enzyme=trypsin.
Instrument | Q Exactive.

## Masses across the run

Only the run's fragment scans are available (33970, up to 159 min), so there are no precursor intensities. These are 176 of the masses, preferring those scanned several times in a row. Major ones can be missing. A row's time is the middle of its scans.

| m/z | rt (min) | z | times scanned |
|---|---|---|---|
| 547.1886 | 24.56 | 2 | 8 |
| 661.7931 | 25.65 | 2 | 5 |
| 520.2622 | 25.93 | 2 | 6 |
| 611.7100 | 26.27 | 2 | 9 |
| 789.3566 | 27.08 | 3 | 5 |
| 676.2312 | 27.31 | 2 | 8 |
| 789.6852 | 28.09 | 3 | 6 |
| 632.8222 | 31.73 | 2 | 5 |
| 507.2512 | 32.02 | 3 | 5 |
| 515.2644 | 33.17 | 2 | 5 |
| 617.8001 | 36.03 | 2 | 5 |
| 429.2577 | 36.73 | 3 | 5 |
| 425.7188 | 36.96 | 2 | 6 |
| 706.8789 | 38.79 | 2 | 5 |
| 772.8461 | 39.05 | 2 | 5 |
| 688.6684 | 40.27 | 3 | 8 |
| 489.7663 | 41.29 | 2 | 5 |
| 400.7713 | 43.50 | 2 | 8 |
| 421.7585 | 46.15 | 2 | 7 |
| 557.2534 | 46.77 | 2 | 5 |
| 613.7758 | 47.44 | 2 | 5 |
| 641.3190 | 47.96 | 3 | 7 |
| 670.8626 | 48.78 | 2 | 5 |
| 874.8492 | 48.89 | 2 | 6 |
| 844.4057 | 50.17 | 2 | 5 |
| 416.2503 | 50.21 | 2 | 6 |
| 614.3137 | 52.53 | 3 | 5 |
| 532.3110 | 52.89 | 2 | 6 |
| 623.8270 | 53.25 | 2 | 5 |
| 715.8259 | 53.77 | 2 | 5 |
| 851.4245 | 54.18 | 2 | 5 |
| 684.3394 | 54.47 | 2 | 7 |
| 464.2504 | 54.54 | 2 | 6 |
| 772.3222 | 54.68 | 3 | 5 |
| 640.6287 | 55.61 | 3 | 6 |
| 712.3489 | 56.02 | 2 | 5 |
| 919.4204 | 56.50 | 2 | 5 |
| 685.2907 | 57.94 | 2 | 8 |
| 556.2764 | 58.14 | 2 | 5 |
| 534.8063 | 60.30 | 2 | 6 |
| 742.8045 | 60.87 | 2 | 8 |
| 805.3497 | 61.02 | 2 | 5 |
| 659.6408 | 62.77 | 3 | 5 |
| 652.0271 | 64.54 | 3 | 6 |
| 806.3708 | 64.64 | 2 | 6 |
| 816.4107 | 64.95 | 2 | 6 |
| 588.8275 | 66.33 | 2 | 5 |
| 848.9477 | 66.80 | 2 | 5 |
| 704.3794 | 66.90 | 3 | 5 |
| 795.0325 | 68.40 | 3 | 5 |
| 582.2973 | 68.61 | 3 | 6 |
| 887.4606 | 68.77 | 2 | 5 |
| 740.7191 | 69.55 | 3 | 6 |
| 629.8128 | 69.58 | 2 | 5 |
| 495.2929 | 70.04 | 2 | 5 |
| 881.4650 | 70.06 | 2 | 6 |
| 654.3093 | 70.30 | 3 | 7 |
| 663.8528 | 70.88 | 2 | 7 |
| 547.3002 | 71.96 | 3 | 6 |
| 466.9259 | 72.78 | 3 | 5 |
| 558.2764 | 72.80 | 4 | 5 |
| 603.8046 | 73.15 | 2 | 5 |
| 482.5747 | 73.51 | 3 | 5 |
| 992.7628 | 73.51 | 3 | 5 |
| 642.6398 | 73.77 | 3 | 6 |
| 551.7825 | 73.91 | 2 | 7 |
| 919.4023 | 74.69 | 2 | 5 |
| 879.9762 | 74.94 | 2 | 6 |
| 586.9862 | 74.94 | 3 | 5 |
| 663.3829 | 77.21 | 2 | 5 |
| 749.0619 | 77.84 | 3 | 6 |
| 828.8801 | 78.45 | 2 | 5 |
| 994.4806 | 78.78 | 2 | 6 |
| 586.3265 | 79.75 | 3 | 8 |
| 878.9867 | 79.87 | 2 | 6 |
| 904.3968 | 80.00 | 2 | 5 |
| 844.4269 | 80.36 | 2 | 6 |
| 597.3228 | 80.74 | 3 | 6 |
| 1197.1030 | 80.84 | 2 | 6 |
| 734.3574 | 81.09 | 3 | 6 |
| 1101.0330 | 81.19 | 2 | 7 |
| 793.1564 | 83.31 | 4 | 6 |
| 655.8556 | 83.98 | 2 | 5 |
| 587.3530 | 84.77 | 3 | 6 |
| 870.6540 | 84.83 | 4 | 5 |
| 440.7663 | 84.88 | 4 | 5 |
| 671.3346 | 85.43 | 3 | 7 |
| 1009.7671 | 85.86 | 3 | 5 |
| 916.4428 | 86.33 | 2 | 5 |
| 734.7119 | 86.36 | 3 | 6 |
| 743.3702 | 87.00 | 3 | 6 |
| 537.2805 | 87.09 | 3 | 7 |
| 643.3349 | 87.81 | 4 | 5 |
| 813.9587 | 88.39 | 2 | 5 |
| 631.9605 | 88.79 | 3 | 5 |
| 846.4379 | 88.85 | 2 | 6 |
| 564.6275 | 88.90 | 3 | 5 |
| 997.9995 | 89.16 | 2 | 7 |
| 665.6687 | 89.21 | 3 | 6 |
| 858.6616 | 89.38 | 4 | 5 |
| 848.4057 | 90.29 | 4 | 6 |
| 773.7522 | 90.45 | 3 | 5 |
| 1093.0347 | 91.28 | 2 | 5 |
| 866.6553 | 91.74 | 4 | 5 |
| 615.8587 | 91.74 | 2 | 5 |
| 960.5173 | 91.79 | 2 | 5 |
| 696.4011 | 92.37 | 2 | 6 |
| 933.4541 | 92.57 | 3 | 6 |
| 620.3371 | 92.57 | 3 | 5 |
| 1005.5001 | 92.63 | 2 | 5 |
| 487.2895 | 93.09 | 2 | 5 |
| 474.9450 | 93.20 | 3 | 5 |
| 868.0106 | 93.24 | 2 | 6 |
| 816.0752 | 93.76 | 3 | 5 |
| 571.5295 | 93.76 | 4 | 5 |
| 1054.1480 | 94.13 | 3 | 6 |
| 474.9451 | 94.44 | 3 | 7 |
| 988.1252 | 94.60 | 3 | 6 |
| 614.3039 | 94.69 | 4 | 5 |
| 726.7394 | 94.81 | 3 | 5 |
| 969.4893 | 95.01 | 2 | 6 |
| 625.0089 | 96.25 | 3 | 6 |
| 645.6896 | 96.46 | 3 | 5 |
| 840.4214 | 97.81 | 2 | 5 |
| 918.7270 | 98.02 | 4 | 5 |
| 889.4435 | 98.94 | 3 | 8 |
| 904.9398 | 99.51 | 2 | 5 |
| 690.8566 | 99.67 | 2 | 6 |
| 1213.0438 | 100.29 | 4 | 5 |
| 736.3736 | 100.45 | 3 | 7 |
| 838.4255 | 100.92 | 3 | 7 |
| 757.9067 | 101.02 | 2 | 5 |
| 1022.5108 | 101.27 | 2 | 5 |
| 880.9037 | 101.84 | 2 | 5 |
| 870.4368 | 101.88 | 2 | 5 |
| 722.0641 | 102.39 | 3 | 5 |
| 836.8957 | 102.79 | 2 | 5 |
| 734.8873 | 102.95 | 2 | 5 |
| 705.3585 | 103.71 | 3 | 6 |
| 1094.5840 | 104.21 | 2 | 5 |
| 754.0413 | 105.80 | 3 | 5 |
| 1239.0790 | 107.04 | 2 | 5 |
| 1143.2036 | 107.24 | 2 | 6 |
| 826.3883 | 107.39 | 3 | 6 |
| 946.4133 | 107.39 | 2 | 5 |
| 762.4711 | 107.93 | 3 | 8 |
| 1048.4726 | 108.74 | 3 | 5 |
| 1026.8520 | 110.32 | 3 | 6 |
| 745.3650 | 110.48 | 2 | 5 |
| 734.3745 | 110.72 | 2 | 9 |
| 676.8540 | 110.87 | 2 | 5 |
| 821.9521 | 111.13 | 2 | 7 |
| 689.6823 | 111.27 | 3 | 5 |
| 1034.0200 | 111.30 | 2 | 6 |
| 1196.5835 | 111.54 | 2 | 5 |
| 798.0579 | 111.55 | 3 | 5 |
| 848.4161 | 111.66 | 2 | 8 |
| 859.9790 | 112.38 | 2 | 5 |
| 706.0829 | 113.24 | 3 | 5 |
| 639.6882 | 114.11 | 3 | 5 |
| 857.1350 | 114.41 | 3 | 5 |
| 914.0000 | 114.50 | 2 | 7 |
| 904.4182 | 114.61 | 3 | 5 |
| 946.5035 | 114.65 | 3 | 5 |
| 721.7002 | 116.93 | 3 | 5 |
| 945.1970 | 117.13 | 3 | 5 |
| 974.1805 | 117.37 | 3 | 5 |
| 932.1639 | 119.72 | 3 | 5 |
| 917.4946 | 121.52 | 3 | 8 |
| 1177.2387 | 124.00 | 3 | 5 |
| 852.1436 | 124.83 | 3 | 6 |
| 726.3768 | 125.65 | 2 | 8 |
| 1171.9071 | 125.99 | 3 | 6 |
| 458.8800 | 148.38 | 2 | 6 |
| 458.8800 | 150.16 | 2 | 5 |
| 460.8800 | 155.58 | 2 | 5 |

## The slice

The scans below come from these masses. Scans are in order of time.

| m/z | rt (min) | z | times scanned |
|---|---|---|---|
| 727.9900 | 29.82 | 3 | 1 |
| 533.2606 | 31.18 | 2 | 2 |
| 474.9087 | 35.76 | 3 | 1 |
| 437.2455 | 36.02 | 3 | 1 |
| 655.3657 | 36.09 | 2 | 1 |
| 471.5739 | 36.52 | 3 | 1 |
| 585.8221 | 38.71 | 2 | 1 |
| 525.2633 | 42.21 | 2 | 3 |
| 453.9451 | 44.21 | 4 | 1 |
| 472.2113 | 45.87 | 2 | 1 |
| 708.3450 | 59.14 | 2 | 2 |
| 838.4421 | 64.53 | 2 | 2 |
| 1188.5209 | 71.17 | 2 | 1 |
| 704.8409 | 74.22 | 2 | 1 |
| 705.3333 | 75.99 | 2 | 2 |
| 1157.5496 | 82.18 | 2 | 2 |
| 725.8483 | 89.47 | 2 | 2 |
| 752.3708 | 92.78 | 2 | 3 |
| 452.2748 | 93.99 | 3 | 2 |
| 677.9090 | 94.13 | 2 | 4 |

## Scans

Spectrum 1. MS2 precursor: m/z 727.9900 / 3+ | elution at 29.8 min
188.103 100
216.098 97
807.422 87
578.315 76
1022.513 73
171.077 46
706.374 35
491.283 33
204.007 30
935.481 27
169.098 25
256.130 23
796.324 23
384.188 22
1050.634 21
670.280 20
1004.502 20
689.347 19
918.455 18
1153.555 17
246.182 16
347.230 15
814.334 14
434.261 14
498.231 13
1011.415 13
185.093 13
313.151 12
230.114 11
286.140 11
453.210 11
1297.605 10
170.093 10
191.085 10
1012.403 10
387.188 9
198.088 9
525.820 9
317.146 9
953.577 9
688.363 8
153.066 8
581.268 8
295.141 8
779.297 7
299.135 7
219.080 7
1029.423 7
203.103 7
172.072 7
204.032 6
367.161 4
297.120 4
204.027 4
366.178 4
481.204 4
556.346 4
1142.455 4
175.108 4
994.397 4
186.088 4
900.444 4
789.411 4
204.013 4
Fragment matches: no assignments
Likeliest peptide: no peptide assigned

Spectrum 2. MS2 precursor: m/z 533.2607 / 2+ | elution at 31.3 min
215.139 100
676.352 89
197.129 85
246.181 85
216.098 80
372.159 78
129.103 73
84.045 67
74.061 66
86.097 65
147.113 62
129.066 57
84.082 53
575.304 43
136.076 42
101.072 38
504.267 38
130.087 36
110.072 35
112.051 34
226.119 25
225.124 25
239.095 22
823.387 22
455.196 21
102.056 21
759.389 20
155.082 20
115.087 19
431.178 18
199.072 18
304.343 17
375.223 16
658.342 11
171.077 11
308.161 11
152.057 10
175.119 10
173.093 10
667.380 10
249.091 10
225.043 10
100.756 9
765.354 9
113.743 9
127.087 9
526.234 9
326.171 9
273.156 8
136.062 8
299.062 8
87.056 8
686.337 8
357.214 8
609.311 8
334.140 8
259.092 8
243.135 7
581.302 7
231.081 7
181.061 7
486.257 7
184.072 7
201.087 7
Fragment matches: 147.113 is y1 +K; 246.181 is y2 +V; 375.223 is y3 +E; 504.267 is y4 +E; 575.304 is y5 +A; 676.352 is y6 +T; 823.387 is y7 +M[Oxidation]; 243.135 is b2 +EL; 129.103 is y1-H2O; 130.087 is y1-NH3; 357.214 is y3-H2O; 486.257 is y4-H2O; 658.342 is y6-H2O; 759.389 is y7-CH4SO; 225.124 is b2-H2O; 326.171 is b3-CH4SO; 372.159 is b3-H2O; 102.056 is a1; 215.139 is a2; 155.082 is int(TA-H2O); 173.093 is int(TA); 201.087 is int(AE); 231.081 is int(M[Oxidation]T-H2O); 249.091 is int(M[Oxidation]T); 259.092 is int(EE); 431.178 is int(TAEE); 74.061 is imm. T; 84.045 is imm. E-H2O; 84.082 is imm. K-NH3; 86.097 is imm. L/I
Likeliest peptide: ELM[Oxidation]TAEEVK
Confidence: very high, 99%
Next best: none

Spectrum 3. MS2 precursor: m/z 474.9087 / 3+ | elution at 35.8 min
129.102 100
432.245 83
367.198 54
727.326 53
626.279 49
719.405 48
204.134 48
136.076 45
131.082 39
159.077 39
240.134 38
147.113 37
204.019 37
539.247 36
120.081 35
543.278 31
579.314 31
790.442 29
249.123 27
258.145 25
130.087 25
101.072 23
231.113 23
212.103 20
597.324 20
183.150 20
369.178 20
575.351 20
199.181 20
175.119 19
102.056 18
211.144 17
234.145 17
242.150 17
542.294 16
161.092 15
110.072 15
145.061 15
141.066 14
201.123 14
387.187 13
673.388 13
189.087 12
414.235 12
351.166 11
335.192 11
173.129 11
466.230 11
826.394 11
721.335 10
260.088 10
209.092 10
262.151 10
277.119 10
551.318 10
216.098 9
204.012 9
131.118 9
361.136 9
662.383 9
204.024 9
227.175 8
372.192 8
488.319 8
Fragment matches: 147.113 is y1 +K; 204.134 is y2 +G; 367.198 is y3 +Y; 539.247 is y5 +GD; 626.279 is y6 +S; 727.326 is y7 +T; 826.394 is y8 +V; 258.145 is b2 +EK; 387.187 is b3 +E; 597.324 is b5 +PI; 129.102 is y1-H2O; 130.087 is y1-NH3; 240.134 is b2-H2O; 369.178 is b3-H2O; 466.230 is b4-H2O; 579.314 is b5-H2O; 102.056 is a1; 260.088 is int(SGD); 361.136 is int(TSGD); 136.076 is imm. Y
Likeliest peptide: EKEPIVTSGDYGK
Confidence: very high, 99%
Next best: none
Probably mixed in: ASAGSSLISR (2+, m/z 474.76): 159.077 is b2; 175.119 is y1; 262.151 is y2; 488.319 is y4; 575.351 is y5; 662.383 is y6; 719.405 is y7; 790.442 is y8

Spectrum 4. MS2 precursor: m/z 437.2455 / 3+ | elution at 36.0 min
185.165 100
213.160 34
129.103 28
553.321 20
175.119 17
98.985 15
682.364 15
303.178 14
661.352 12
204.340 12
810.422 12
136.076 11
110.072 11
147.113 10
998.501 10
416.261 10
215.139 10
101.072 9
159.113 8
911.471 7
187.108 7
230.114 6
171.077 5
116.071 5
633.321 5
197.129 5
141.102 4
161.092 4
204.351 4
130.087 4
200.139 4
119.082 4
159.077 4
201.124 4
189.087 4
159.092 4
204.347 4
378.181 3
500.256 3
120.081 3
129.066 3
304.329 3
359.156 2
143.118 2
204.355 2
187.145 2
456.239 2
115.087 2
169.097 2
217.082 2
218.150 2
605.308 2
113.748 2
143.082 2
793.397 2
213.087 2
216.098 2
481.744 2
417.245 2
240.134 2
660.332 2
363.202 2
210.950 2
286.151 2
Fragment matches: 175.119 is y1 +R; 303.178 is y2 +Q; 416.261 is y3 +I; 553.321 is y4 +H; 682.364 is y5 +E; 810.422 is y6 +Q; 911.471 is y7 +T; 456.239 is y7^2; 998.501 is y8 +S; 213.160 is b2 +VL; 286.151 is y2-NH3; 793.397 is y6-NH3; 185.165 is a2; 159.113 is int(VS-CO); 161.092 is int(ST-CO); 169.097 is int(VS-H2O); 171.077 is int(ST-H2O); 187.108 is int(VS); 189.087 is int(ST); 230.114 is int(TQ); 359.156 is int(TQE); 101.072 is imm. Q; 110.072 is imm. H
Likeliest peptide: VLVSTQEHIQR
Confidence: very high, 99%
Next best: none

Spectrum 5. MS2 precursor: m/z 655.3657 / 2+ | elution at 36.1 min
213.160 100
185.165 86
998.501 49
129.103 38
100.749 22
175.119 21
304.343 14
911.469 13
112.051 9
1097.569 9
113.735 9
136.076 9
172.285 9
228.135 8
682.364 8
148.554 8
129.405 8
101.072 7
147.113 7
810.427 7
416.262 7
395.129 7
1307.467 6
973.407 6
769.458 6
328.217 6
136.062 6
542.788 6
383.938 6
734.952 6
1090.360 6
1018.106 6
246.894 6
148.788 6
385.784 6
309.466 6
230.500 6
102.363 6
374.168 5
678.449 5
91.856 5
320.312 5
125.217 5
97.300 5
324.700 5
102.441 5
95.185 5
The same neutral mass as scan 4, at another charge and at about the same time. Recurring here: that scan's b2, y1, y3, y5, y6, y7 and y8.
Fragment matches: 175.119 is y1 +R; 416.262 is y3 +IQ; 682.364 is y5 +EH; 810.427 is y6 +Q; 911.469 is y7 +T; 998.501 is y8 +S; 1097.569 is y9 +V; 213.160 is b2 +VL; 185.165 is a2; 101.072 is imm. Q
Likeliest peptide: VLVSTQEHIQR
Confidence: very high, 99%
Next best: none

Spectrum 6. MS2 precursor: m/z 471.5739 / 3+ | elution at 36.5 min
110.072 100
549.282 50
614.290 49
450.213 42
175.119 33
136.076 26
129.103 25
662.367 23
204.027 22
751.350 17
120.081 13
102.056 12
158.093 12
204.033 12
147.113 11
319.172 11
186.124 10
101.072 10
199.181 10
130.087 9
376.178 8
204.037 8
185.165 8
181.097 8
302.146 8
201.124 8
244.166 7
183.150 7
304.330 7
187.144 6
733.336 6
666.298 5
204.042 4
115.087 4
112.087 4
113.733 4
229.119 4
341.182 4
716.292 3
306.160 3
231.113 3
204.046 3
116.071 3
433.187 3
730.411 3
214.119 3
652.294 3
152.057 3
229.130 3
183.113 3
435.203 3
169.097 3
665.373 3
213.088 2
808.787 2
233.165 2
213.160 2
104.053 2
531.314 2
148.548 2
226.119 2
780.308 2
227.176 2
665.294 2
Fragment matches: 175.119 is y1 +R; 319.172 is y3 +GS; 450.213 is y4 +M; 549.282 is y5 +V; 662.367 is y6 +L; 614.290 is b5; 751.350 is b6 +H; 376.178 is b6^2; 158.093 is y1-NH3; 302.146 is y3-NH3; 433.187 is y4-NH3; 733.336 is b6-H2O; 102.056 is a1; 185.165 is int(LV-CO); 186.124 is int(NV-CO); 213.160 is int(LV); 214.119 is int(NV); 104.053 is imm. M; 110.072 is imm. H; 112.087 is imm. R-NH3
Likeliest peptide: ERNVDHLVMGSR
Confidence: high, 95%
Next best: none

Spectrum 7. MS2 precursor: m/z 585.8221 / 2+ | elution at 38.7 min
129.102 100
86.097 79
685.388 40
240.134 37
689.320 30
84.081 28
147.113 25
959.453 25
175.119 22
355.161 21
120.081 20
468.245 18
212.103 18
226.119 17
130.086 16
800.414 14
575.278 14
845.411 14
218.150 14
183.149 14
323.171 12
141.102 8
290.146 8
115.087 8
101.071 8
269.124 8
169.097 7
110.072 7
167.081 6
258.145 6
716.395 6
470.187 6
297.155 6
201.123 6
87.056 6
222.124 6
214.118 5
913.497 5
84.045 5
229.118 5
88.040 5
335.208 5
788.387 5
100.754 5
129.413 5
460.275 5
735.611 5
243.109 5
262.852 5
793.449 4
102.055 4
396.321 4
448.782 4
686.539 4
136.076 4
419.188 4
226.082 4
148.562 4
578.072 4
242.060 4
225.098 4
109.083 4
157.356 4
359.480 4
Fragment matches: 147.113 is y1 +K; 218.150 is y2 +A; 460.275 is y4 +EI; 685.388 is y6 +PQ; 800.414 is y7 +D; 913.497 is y8 +L; 258.145 is b2 +EK; 129.102 is y1-H2O; 130.086 is y1-NH3; 201.123 is y2-NH3; 240.134 is b2-H2O; 468.245 is b4-H2O; 102.055 is a1; 355.161 is int(PQE); 470.187 is int(DPQE); 84.045 is imm. E-H2O; 84.081 is imm. K-NH3; 86.097 is imm. L/I; 88.040 is imm. D; 101.071 is imm. Q
Likeliest peptide: EKLDPQEIAK
Confidence: very high, 99%
Next best: none

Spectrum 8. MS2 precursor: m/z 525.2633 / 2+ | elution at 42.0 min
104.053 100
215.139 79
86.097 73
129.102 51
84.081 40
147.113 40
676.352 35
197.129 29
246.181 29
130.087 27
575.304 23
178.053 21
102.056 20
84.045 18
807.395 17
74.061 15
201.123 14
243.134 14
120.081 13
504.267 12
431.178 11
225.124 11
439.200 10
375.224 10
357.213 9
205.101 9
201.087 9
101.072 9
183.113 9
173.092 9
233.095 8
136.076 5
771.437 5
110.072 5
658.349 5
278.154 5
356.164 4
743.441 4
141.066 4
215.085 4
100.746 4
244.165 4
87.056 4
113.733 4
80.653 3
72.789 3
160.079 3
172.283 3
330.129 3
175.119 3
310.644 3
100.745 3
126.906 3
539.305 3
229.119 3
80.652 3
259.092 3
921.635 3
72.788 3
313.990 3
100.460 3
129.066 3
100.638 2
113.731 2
Against scan 2, the neutral mass is about 15.99 Da lighter. Shared peaks include that scan's b2, y1, y2, y3, y4, y5 and y6. Moved by the same mass: scan 2's y7 to 807.395.
Fragment matches: 147.113 is y1 +K; 246.181 is y2 +V; 375.224 is y3 +E; 504.267 is y4 +E; 575.304 is y5 +A; 676.352 is y6 +T; 807.395 is y7 +M; 243.134 is b2 +EL; 129.102 is y1-H2O; 130.087 is y1-NH3; 357.213 is y3-H2O; 225.124 is b2-H2O; 356.164 is b3-H2O; 102.056 is a1; 215.139 is a2; 173.092 is int(TA); 201.087 is int(AE); 201.123 is int(EV-CO); 205.101 is int(MT-CO); 215.085 is int(MT-H2O); 229.119 is int(EV); 233.095 is int(MT); 259.092 is int(EE); 330.129 is int(AEE); 431.178 is int(TAEE); 74.061 is imm. T; 84.045 is imm. E-H2O; 84.081 is imm. K-NH3; 86.097 is imm. L/I; 104.053 is imm. M
Likeliest peptide: ELMTAEEVK
Confidence: very high, 99%
Next best: none

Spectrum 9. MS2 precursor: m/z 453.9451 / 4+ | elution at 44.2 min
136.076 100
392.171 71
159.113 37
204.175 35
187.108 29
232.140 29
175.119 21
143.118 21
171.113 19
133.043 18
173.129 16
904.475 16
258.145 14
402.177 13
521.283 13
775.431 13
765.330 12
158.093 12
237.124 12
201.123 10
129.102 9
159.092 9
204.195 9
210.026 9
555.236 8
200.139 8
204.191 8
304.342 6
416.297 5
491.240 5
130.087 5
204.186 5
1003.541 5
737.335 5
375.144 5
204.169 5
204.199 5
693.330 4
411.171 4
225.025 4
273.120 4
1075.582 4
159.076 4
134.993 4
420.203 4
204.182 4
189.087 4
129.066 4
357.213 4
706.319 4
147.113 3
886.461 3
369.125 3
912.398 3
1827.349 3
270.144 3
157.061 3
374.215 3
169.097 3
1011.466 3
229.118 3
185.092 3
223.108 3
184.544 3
Fragment matches: 175.119 is y1 +R; 232.140 is y2 +G; 392.171 is y3 +C[Carbamidomethyl]; 555.236 is y4 +Y; 402.177 is b3 +TYH; 765.330 is b6 +PEH; 912.398 is b7 +F; 1011.466 is b8 +V; 158.093 is y1-NH3; 375.144 is y3-NH3; 237.124 is a2; 737.335 is a6; 133.043 is imm. C(cam); 136.076 is imm. Y
Likeliest peptide: TYHPEHFVC[Carbamidomethyl]SYC[Carbamidomethyl]GR
Confidence: very high, 99%
Next best: none

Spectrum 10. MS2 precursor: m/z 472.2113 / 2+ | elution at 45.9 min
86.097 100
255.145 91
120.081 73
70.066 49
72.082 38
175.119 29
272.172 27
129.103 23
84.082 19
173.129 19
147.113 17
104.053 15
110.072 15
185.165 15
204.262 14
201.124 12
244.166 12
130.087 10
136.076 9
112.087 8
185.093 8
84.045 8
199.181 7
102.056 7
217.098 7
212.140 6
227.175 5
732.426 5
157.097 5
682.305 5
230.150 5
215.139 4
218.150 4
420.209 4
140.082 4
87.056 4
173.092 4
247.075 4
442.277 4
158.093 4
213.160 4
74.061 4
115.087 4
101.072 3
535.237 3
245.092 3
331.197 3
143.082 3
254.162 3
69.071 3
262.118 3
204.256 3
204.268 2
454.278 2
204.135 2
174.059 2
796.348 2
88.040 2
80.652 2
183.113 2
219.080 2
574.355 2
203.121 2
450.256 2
Fragment matches: 147.113 is y1 +K; 218.150 is y2 +A; 420.209 is y4 +DS; 535.237 is y5 +D; 682.305 is y6 +F; 796.348 is y7 +N; 262.118 is b2 +FN; 129.103 is y1-H2O; 130.087 is y1-NH3; 201.124 is y2-NH3; 245.092 is b2-NH3; 84.082 is imm. K-NH3; 87.056 is imm. N; 88.040 is imm. D; 120.081 is imm. F
Likeliest peptide: FNFDDSAK
Confidence: very high, 99%
Next best: none

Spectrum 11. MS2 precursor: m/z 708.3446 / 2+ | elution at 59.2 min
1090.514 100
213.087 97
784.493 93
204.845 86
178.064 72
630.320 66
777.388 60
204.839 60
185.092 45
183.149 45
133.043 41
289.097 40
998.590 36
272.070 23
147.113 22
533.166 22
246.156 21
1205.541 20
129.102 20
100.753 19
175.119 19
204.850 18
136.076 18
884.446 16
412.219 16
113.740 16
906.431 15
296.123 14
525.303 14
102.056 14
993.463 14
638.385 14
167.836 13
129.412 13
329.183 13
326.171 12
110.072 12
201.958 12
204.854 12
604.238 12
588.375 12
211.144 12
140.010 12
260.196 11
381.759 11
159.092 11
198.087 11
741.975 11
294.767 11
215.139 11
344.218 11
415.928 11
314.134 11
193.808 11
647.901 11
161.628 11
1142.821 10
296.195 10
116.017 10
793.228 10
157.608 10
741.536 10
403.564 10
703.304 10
Fragment matches: 175.119 is y1 +R; 246.156 is y2 +A; 630.320 is y6; 777.388 is y7 +F; 906.431 is y8 +E; 993.463 is y9 +S; 1090.514 is y10 +P; 1205.541 is y11 +D; 211.144 is b2 +LP; 326.171 is b3 +D; 183.149 is a2; 296.123 is int(PSE-H2O); 314.134 is int(PSE); 102.056 is imm. E
Likeliest peptide: LPDPSEFGTPEAR
Confidence: very high, 99%
Next best: none
Probably mixed in: C[Carbamidomethyl]QEDVPVSQIIK (2+, m/z 708.36): 147.113 is y1; 260.196 is y2; 289.097 is b2; 533.166 is b4; 588.375 is y5; 784.493 is y7; 998.590 is y9

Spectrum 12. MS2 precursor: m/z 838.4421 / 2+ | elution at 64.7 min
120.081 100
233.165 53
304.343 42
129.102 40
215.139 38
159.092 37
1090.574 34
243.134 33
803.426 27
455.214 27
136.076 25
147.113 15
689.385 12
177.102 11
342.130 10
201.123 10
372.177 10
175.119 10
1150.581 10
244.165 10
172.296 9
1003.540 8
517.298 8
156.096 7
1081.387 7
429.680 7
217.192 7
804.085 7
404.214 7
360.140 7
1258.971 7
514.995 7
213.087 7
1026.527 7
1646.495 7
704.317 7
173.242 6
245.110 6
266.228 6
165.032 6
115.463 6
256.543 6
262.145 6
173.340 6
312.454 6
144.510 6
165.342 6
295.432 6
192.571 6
Fragment matches: 147.113 is y1 +K; 404.214 is y3 +QE; 517.298 is y4 +I; 689.385 is y6 +AT; 803.426 is y7 +N; 1003.540 is y9 +SL; 1090.574 is y10 +S; 243.134 is b2 +LE; 372.177 is b3 +E; 129.102 is y1-H2O; 455.214 is b4-H2O; 215.139 is a2; 342.130 is int(EET-H2O); 360.140 is int(EET)
Likeliest peptide: LEETISSLNATIQEK
Confidence: very high, 99%
Next best: none

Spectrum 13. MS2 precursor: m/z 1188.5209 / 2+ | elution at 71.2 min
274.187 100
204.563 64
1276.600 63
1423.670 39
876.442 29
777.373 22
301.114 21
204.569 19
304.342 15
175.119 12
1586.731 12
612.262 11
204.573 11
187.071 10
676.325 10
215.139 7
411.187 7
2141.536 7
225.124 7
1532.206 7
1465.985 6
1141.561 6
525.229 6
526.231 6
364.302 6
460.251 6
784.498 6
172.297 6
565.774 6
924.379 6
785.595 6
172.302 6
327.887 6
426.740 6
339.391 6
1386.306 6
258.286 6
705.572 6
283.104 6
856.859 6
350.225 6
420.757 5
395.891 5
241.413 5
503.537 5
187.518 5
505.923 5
Fragment matches: 175.119 is y1 +R; 274.187 is y2 +V; 460.251 is y4 +AD; 676.325 is y6 +SE; 777.373 is y7 +T; 876.442 is y8 +V; 1276.600 is y12; 1423.670 is y13 +F; 1586.731 is y14 +Y; 225.124 is b2-H2O; 411.187 is b4-H2O; 525.229 is b5-H2O; 612.262 is b6-H2O; 215.139 is a2; 187.071 is int(GE); 283.104 is int(GEN-H2O); 301.114 is int(GEN)
Likeliest peptide: ELGENSC[Carbamidomethyl]YFSPTDVTSEADVR
Confidence: high, 90%
Next best: none

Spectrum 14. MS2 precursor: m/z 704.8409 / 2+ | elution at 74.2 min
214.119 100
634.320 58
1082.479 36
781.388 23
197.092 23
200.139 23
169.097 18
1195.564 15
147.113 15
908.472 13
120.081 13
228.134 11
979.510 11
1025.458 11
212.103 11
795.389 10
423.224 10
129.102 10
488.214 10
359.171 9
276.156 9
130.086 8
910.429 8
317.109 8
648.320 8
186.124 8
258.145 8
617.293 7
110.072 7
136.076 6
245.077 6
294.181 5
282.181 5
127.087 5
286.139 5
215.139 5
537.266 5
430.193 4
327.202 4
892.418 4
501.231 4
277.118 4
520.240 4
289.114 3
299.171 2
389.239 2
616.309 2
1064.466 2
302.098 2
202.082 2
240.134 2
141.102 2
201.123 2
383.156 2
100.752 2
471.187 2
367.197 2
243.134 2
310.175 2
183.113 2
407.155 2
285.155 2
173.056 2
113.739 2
Fragment matches: 147.113 is y1 +K; 276.156 is y2 +E; 423.224 is y3 +F; 537.266 is y4 +N; 634.320 is y5 +P; 781.388 is y6 +F; 910.429 is y7 +E; 1025.458 is y8 +D; 1082.479 is y9 +G; 1195.564 is y10 +L; 214.119 is b2 +VN; 327.202 is b3 +L; 129.102 is y1-H2O; 130.086 is y1-NH3; 258.145 is y2-H2O; 520.240 is y4-NH3; 616.309 is y5-H2O; 617.293 is y5-NH3; 892.418 is y7-H2O; 1064.466 is y9-H2O; 197.092 is b2-NH3; 310.175 is b3-NH3; 367.197 is b4-NH3; 186.124 is a2; 173.056 is int(GD); 200.139 is int(NL-CO); 212.103 is int(PN); 228.134 is int(NL); 245.077 is int(DE); 277.118 is int(EF); 285.155 is int(NLG); 286.139 is int(LGD); 302.098 is int(GDE); 359.171 is int(FPN); 488.214 is int(EFPN); 120.081 is imm. F
Likeliest peptide: VNLGDEFPNFEK
Confidence: very high, 99%
Next best: none
Probably mixed in: DSNLALFGSDIEK (2+, m/z 704.85): 317.109 is b3; 389.239 is y3; 430.193 is b4; 501.231 is b5; 648.320 is y6; 795.389 is y7; 908.472 is y8; 979.510 is y9

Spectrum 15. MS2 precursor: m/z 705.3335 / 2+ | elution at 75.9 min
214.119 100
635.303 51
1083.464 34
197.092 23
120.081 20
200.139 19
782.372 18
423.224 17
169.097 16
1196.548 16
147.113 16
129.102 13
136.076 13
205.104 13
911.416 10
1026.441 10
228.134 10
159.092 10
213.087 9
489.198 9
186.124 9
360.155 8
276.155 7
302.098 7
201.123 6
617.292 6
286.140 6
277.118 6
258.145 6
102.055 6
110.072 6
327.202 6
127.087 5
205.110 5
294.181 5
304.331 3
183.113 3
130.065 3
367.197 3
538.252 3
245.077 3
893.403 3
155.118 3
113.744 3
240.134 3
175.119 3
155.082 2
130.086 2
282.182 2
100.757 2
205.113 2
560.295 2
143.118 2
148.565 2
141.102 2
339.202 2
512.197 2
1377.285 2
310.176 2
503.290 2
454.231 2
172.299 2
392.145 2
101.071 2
Relative to scan 14, this peptide measures about 0.99 Da heavier. Recurring here: that scan's b2, b3, y1, y2 and y3. Moved by the same mass: that scan's y4 to 538.252, y5 to 635.303, y6 to 782.372, y7 to 911.416, y8 to 1026.441.
Fragment matches: 147.113 is y1 +K; 276.155 is y2 +E; 423.224 is y3 +F; 538.252 is y4 +N[Deamidated]; 635.303 is y5 +P; 782.372 is y6 +F; 911.416 is y7 +E; 1026.441 is y8 +D; 1083.464 is y9 +G; 1196.548 is y10 +L; 214.119 is b2 +VN; 327.202 is b3 +L; 129.102 is y1-H2O; 130.086 is y1-NH3; 258.145 is y2-H2O; 617.292 is y5-H2O; 893.403 is y7-H2O; 197.092 is b2-NH3; 310.176 is b3-NH3; 367.197 is b4-NH3; 186.124 is a2; 200.139 is int(NL-CO); 213.087 is int(PN[Deamidated]); 228.134 is int(NL); 245.077 is int(DE); 277.118 is int(EF); 286.140 is int(LGD); 302.098 is int(GDE); 360.155 is int(FPN[Deamidated]); 392.145 is int(DEF); 489.198 is int(DEFP); 102.055 is imm. E; 120.081 is imm. F
Likeliest peptide: VNLGDEFPN[Deamidated]FEK
Confidence: very high, 99%
Next best: none

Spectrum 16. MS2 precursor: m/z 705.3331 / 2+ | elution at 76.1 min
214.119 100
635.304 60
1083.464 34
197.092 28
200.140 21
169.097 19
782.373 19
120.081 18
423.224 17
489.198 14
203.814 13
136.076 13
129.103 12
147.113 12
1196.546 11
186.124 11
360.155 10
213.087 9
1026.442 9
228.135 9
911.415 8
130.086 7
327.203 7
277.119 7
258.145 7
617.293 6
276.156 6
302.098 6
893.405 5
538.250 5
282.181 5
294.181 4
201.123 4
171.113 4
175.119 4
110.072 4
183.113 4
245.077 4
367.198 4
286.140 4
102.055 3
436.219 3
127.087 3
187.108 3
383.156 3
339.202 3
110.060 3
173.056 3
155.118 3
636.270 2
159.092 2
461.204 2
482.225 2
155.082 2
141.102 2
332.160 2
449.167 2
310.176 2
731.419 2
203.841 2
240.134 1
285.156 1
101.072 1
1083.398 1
The same precursor as scan 15 and at about the same time. Recurring here: that scan's y3, y4, y5, y6, y7, y8, y9 and y10.
Fragment matches: 147.113 is y1 +K; 276.156 is y2 +E; 423.224 is y3 +F; 538.250 is y4 +N[Deamidated]; 635.304 is y5 +P; 782.373 is y6 +F; 911.415 is y7 +E; 1026.442 is y8 +D; 1083.464 is y9 +G; 1196.546 is y10 +L; 214.119 is b2 +VN; 327.203 is b3 +L; 129.103 is y1-H2O; 130.086 is y1-NH3; 258.145 is y2-H2O; 617.293 is y5-H2O; 893.405 is y7-H2O; 197.092 is b2-NH3; 310.176 is b3-NH3; 367.198 is b4-NH3; 482.225 is b5-NH3; 186.124 is a2; 171.113 is int(LG); 173.056 is int(GD); 200.140 is int(NL-CO); 213.087 is int(PN[Deamidated]); 228.135 is int(NL); 245.077 is int(DE); 277.119 is int(EF); 285.156 is int(NLG); 286.140 is int(LGD); 302.098 is int(GDE); 360.155 is int(FPN[Deamidated]); 449.167 is int(GDEF); 489.198 is int(DEFP); 102.055 is imm. E; 120.081 is imm. F
Likeliest peptide: VNLGDEFPN[Deamidated]FEK
Confidence: very high, 99%
Next best: none

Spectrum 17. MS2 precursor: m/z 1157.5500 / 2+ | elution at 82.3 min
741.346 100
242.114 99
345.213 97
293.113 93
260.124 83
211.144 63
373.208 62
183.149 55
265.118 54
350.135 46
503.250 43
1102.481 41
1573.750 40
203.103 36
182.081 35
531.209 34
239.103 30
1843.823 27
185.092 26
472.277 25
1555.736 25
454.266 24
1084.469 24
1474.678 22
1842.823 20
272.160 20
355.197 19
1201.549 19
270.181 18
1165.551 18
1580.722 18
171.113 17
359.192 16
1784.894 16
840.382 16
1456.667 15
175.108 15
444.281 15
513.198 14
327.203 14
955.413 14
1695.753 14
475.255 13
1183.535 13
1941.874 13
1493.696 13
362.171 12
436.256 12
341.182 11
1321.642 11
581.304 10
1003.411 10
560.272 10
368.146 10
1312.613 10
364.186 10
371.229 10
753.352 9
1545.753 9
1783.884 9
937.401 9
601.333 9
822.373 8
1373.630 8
Fragment matches: 182.081 is y1 +Y; 239.103 is y2 +G; 368.146 is y3 +E; 531.209 is y4 +Y; 741.346 is y6 +PI; 1165.551 is y10; 1321.642 is y12 +GV; 1493.696 is y14 +GD; 1580.722 is y15 +S; 1695.753 is y16 +D; 1842.823 is y17 +F; 1941.874 is y18 +V; 203.103 is b2 +TT; 260.124 is b3 +G; 373.208 is b4 +I; 472.277 is b5 +V; 1373.630 is b14; 1474.678 is b15 +T; 1573.750 is b16 +V; 1783.884 is b18 +PI; 350.135 is y3-H2O; 513.198 is y4-H2O; 185.092 is b2-H2O; 242.114 is b3-H2O; 355.197 is b4-H2O; 454.266 is b5-H2O; 601.333 is b6-H2O; 1456.667 is b15-H2O; 1555.736 is b16-H2O; 175.108 is a2; 345.213 is a4; 444.281 is a5; 1545.753 is a16; 171.113 is int(GI); 183.149 is int(PI-CO); 211.144 is int(PI); 265.118 is int(YE-CO); 270.181 is int(GIV); 272.160 is int(TGI); 293.113 is int(YE); 362.171 is int(VFD); 371.229 is int(TGIV); 475.255 is int(IVFD); 503.250 is int(PIYE); 560.272 is int(PIYEG); 1784.894 is b18 13C; 1843.823 is y17 13C
Likeliest peptide: TTGIVFDSGDGVSHTVPIYEGY
Confidence: very high, 99%
Next best: none

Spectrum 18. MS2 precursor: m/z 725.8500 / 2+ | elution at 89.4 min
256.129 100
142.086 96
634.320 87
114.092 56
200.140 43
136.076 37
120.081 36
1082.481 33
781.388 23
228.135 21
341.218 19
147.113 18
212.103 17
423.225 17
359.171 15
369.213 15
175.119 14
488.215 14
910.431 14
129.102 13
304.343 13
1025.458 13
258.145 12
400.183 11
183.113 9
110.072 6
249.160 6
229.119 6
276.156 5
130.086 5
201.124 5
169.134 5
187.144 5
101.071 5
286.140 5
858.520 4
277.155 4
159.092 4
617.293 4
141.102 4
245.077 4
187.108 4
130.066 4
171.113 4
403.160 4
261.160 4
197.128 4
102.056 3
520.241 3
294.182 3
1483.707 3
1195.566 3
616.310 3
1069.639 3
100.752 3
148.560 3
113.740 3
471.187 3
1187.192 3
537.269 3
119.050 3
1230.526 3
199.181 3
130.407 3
Relative to scan 14, the neutral mass is about 42.02 Da heavier. The peaks in common include scan 14's y3, y4, y5, y6, y7, y8, y9 and y10. Moved by the same mass: that scan's b2 to 256.129, b3 to 369.213.
Fragment matches: 147.113 is y1 +K; 276.156 is y2 +E; 423.225 is y3 +F; 537.269 is y4 +N; 634.320 is y5 +P; 781.388 is y6 +F; 910.431 is y7 +E; 1025.458 is y8 +D; 1082.481 is y9 +G; 1195.566 is y10 +L; 142.086 is b1 +[Acetyl]-V; 256.129 is b2 +N; 369.213 is b3 +L; 129.102 is y1-H2O; 130.086 is y1-NH3; 258.145 is y2-H2O; 520.241 is y4-NH3; 616.310 is y5-H2O; 617.293 is y5-NH3; 114.092 is a1; 228.135 is a2; 341.218 is a3; 171.113 is int(LG); 212.103 is int(PN); 245.077 is int(DE); 286.140 is int(LGD); 359.171 is int(FPN); 400.183 is int(NLGD); 488.215 is int(EFPN); 102.056 is imm. E; 120.081 is imm. F
Likeliest peptide: [Acetyl]-VNLGDEFPNFEK
Confidence: very high, 99%
Next best: none

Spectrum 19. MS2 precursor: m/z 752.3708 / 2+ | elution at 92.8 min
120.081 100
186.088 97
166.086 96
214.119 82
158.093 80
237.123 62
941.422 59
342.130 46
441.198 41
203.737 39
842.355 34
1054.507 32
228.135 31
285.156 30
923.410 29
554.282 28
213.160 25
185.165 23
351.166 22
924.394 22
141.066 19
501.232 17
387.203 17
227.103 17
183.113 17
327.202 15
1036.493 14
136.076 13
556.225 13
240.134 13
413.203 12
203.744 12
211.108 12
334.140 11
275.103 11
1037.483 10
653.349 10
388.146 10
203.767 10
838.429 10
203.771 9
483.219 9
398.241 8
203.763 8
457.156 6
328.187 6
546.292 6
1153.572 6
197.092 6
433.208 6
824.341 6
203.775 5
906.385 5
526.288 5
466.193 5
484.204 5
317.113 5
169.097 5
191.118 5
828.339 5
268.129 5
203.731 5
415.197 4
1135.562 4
Fragment matches: 166.086 is y1 +F; 237.123 is y2 +A; 351.166 is y3 +N; 228.135 is b2 +LN; 285.156 is b3 +G; 501.232 is b5 +TD; 842.355 is b8 +PED; 941.422 is b9 +V; 1054.507 is b10 +I; 1153.572 is b11 +V; 334.140 is y3-NH3; 433.208 is y4-NH3; 546.292 is y5-NH3; 211.108 is b2-NH3; 268.129 is b3-NH3; 483.219 is b5-H2O; 484.204 is b5-NH3; 824.341 is b8-H2O; 923.410 is b9-H2O; 924.394 is b9-NH3; 1036.493 is b10-H2O; 1037.483 is b10-NH3; 1135.562 is b11-H2O; 158.093 is int(NA-CO); 185.165 is int(VI-CO); 186.088 is int(NA); 213.160 is int(VI); 214.119 is int(VN); 227.103 is int(PE); 327.202 is int(IVN); 328.187 is int(DVI); 342.130 is int(DPE); 388.146 is int(NGTD); 398.241 is int(IVNA); 441.198 is int(PEDV); 457.156 is int(DPED); 554.282 is int(PEDVI); 653.349 is int(PEDVIV); 120.081 is imm. F
Likeliest peptide: LNGTDPEDVIVNAF
Confidence: very high, 99%
Next best: none

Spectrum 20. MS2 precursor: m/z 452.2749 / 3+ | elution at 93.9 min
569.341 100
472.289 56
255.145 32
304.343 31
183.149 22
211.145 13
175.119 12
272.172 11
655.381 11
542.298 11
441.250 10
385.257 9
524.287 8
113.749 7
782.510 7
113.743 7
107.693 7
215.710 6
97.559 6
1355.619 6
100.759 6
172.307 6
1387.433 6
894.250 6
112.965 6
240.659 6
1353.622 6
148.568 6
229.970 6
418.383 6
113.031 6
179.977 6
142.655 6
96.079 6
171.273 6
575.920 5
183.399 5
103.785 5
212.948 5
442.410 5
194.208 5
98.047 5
Fragment matches: 175.119 is y1 +R; 272.172 is y2 +P; 385.257 is y3 +I; 472.289 is y4 +S; 569.341 is y5 +P; 255.145 is y2-NH3; 441.250 is b4-H2O; 542.298 is b5-H2O; 655.381 is b6-H2O; 183.149 is int(PI-CO); 211.145 is int(PI)
Likeliest peptide: TPIFTLIPSIPR
Confidence: high, 90%
Next best: none

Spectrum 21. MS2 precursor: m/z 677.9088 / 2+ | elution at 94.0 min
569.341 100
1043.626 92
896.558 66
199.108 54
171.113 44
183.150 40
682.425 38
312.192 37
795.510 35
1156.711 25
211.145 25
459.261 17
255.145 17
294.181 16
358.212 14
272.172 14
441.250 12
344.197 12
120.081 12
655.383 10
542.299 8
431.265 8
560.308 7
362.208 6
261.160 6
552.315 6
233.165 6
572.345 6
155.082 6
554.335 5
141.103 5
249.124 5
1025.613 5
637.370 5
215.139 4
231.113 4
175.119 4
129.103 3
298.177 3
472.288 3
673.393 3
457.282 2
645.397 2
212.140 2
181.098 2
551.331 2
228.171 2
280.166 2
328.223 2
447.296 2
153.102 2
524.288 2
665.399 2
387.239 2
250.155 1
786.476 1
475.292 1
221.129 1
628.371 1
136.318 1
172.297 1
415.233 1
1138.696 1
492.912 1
Same neutral mass as scan 20, in a different charge state and at about the same time. Shared peaks include scan 20's y1, y2, y4 and y5.
Fragment matches: 175.119 is y1 +R; 272.172 is y2 +P; 472.288 is y4 +SI; 569.341 is y5 +P; 682.425 is y6 +I; 795.510 is y7 +L; 896.558 is y8 +T; 1043.626 is y9 +F; 1156.711 is y10 +I; 199.108 is b2 +TP; 312.192 is b3 +I; 459.261 is b4 +F; 560.308 is b5 +T; 673.393 is b6 +L; 786.476 is b7 +I; 255.145 is y2-NH3; 551.331 is y5-H2O; 552.315 is y5-NH3; 665.399 is y6-NH3; 1025.613 is y9-H2O; 1138.696 is y10-H2O; 181.098 is b2-H2O; 294.181 is b3-H2O; 441.250 is b4-H2O; 542.299 is b5-H2O; 655.383 is b6-H2O; 171.113 is a2; 431.265 is a4; 645.397 is a6; 183.150 is int(PI-CO); 211.145 is int(PI); 215.139 is int(TL); 221.129 is int(FT-CO); 231.113 is int(FT-H2O); 233.165 is int(IF-CO); 249.124 is int(FT); 261.160 is int(IF); 280.166 is int(IPS-H2O); 298.177 is int(IPS); 328.223 is int(TLI); 344.197 is int(IFT-H2O); 358.212 is int(PIF); 362.208 is int(IFT); 475.292 is int(IFTL); 572.345 is int(PIFTL); 120.081 is imm. F
Likeliest peptide: TPIFTLIPSIPR
Confidence: very high, 99%
Next best: none

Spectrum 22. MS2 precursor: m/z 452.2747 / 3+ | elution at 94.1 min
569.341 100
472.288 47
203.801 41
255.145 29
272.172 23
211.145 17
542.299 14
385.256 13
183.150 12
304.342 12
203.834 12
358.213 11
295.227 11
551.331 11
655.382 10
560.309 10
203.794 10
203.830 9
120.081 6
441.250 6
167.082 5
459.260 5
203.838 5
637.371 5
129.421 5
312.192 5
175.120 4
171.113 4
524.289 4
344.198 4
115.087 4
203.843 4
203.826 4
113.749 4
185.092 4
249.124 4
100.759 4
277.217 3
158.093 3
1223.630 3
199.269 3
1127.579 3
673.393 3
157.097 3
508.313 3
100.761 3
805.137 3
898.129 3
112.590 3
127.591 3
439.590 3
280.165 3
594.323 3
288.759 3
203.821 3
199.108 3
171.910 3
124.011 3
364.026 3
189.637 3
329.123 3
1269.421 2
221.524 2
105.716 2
The same precursor as scan 20 and at about the same time. Shared peaks include scan 20's y1, y2, y3, y4 and y5.
Fragment matches: 175.120 is y1 +R; 272.172 is y2 +P; 385.256 is y3 +I; 472.288 is y4 +S; 569.341 is y5 +P; 199.108 is b2 +TP; 312.192 is b3 +I; 459.260 is b4 +F; 560.309 is b5 +T; 673.393 is b6 +L; 158.093 is y1-NH3; 255.145 is y2-NH3; 551.331 is y5-H2O; 441.250 is b4-H2O; 542.299 is b5-H2O; 655.382 is b6-H2O; 171.113 is a2; 157.097 is int(PS-CO); 167.082 is int(PS-H2O); 183.150 is int(PI-CO); 185.092 is int(PS); 211.145 is int(PI); 249.124 is int(FT); 358.213 is int(PIF); 120.081 is imm. F
Likeliest peptide: TPIFTLIPSIPR
Confidence: very high, 99%
Next best: none

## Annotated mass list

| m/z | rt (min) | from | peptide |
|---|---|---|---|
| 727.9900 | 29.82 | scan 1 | not assigned |
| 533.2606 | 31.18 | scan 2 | ELM[Oxidation]TAEEVK |
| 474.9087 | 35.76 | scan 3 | EKEPIVTSGDYGK |
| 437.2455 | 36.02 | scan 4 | VLVSTQEHIQR |
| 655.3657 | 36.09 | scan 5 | VLVSTQEHIQR |
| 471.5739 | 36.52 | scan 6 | ERNVDHLVMGSR |
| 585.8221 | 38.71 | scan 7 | EKLDPQEIAK |
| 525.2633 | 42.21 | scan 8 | ELMTAEEVK |
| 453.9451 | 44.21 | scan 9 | TYHPEHFVC[Carbamidomethyl]SYC[Carbamidomethyl]GR |
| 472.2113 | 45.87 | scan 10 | FNFDDSAK |
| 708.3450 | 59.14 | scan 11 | LPDPSEFGTPEAR |
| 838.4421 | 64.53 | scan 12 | LEETISSLNATIQEK |
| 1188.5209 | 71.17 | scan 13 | ELGENSC[Carbamidomethyl]YFSPTDVTSEADVR |
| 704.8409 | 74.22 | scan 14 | VNLGDEFPNFEK |
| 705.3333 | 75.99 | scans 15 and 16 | VNLGDEFPN[Deamidated]FEK |
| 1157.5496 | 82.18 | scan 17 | TTGIVFDSGDGVSHTVPIYEGY |
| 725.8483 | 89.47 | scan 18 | [Acetyl]-VNLGDEFPNFEK |
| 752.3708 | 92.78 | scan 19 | LNGTDPEDVIVNAF |
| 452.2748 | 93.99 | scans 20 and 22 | TPIFTLIPSIPR |
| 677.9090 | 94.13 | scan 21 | TPIFTLIPSIPR |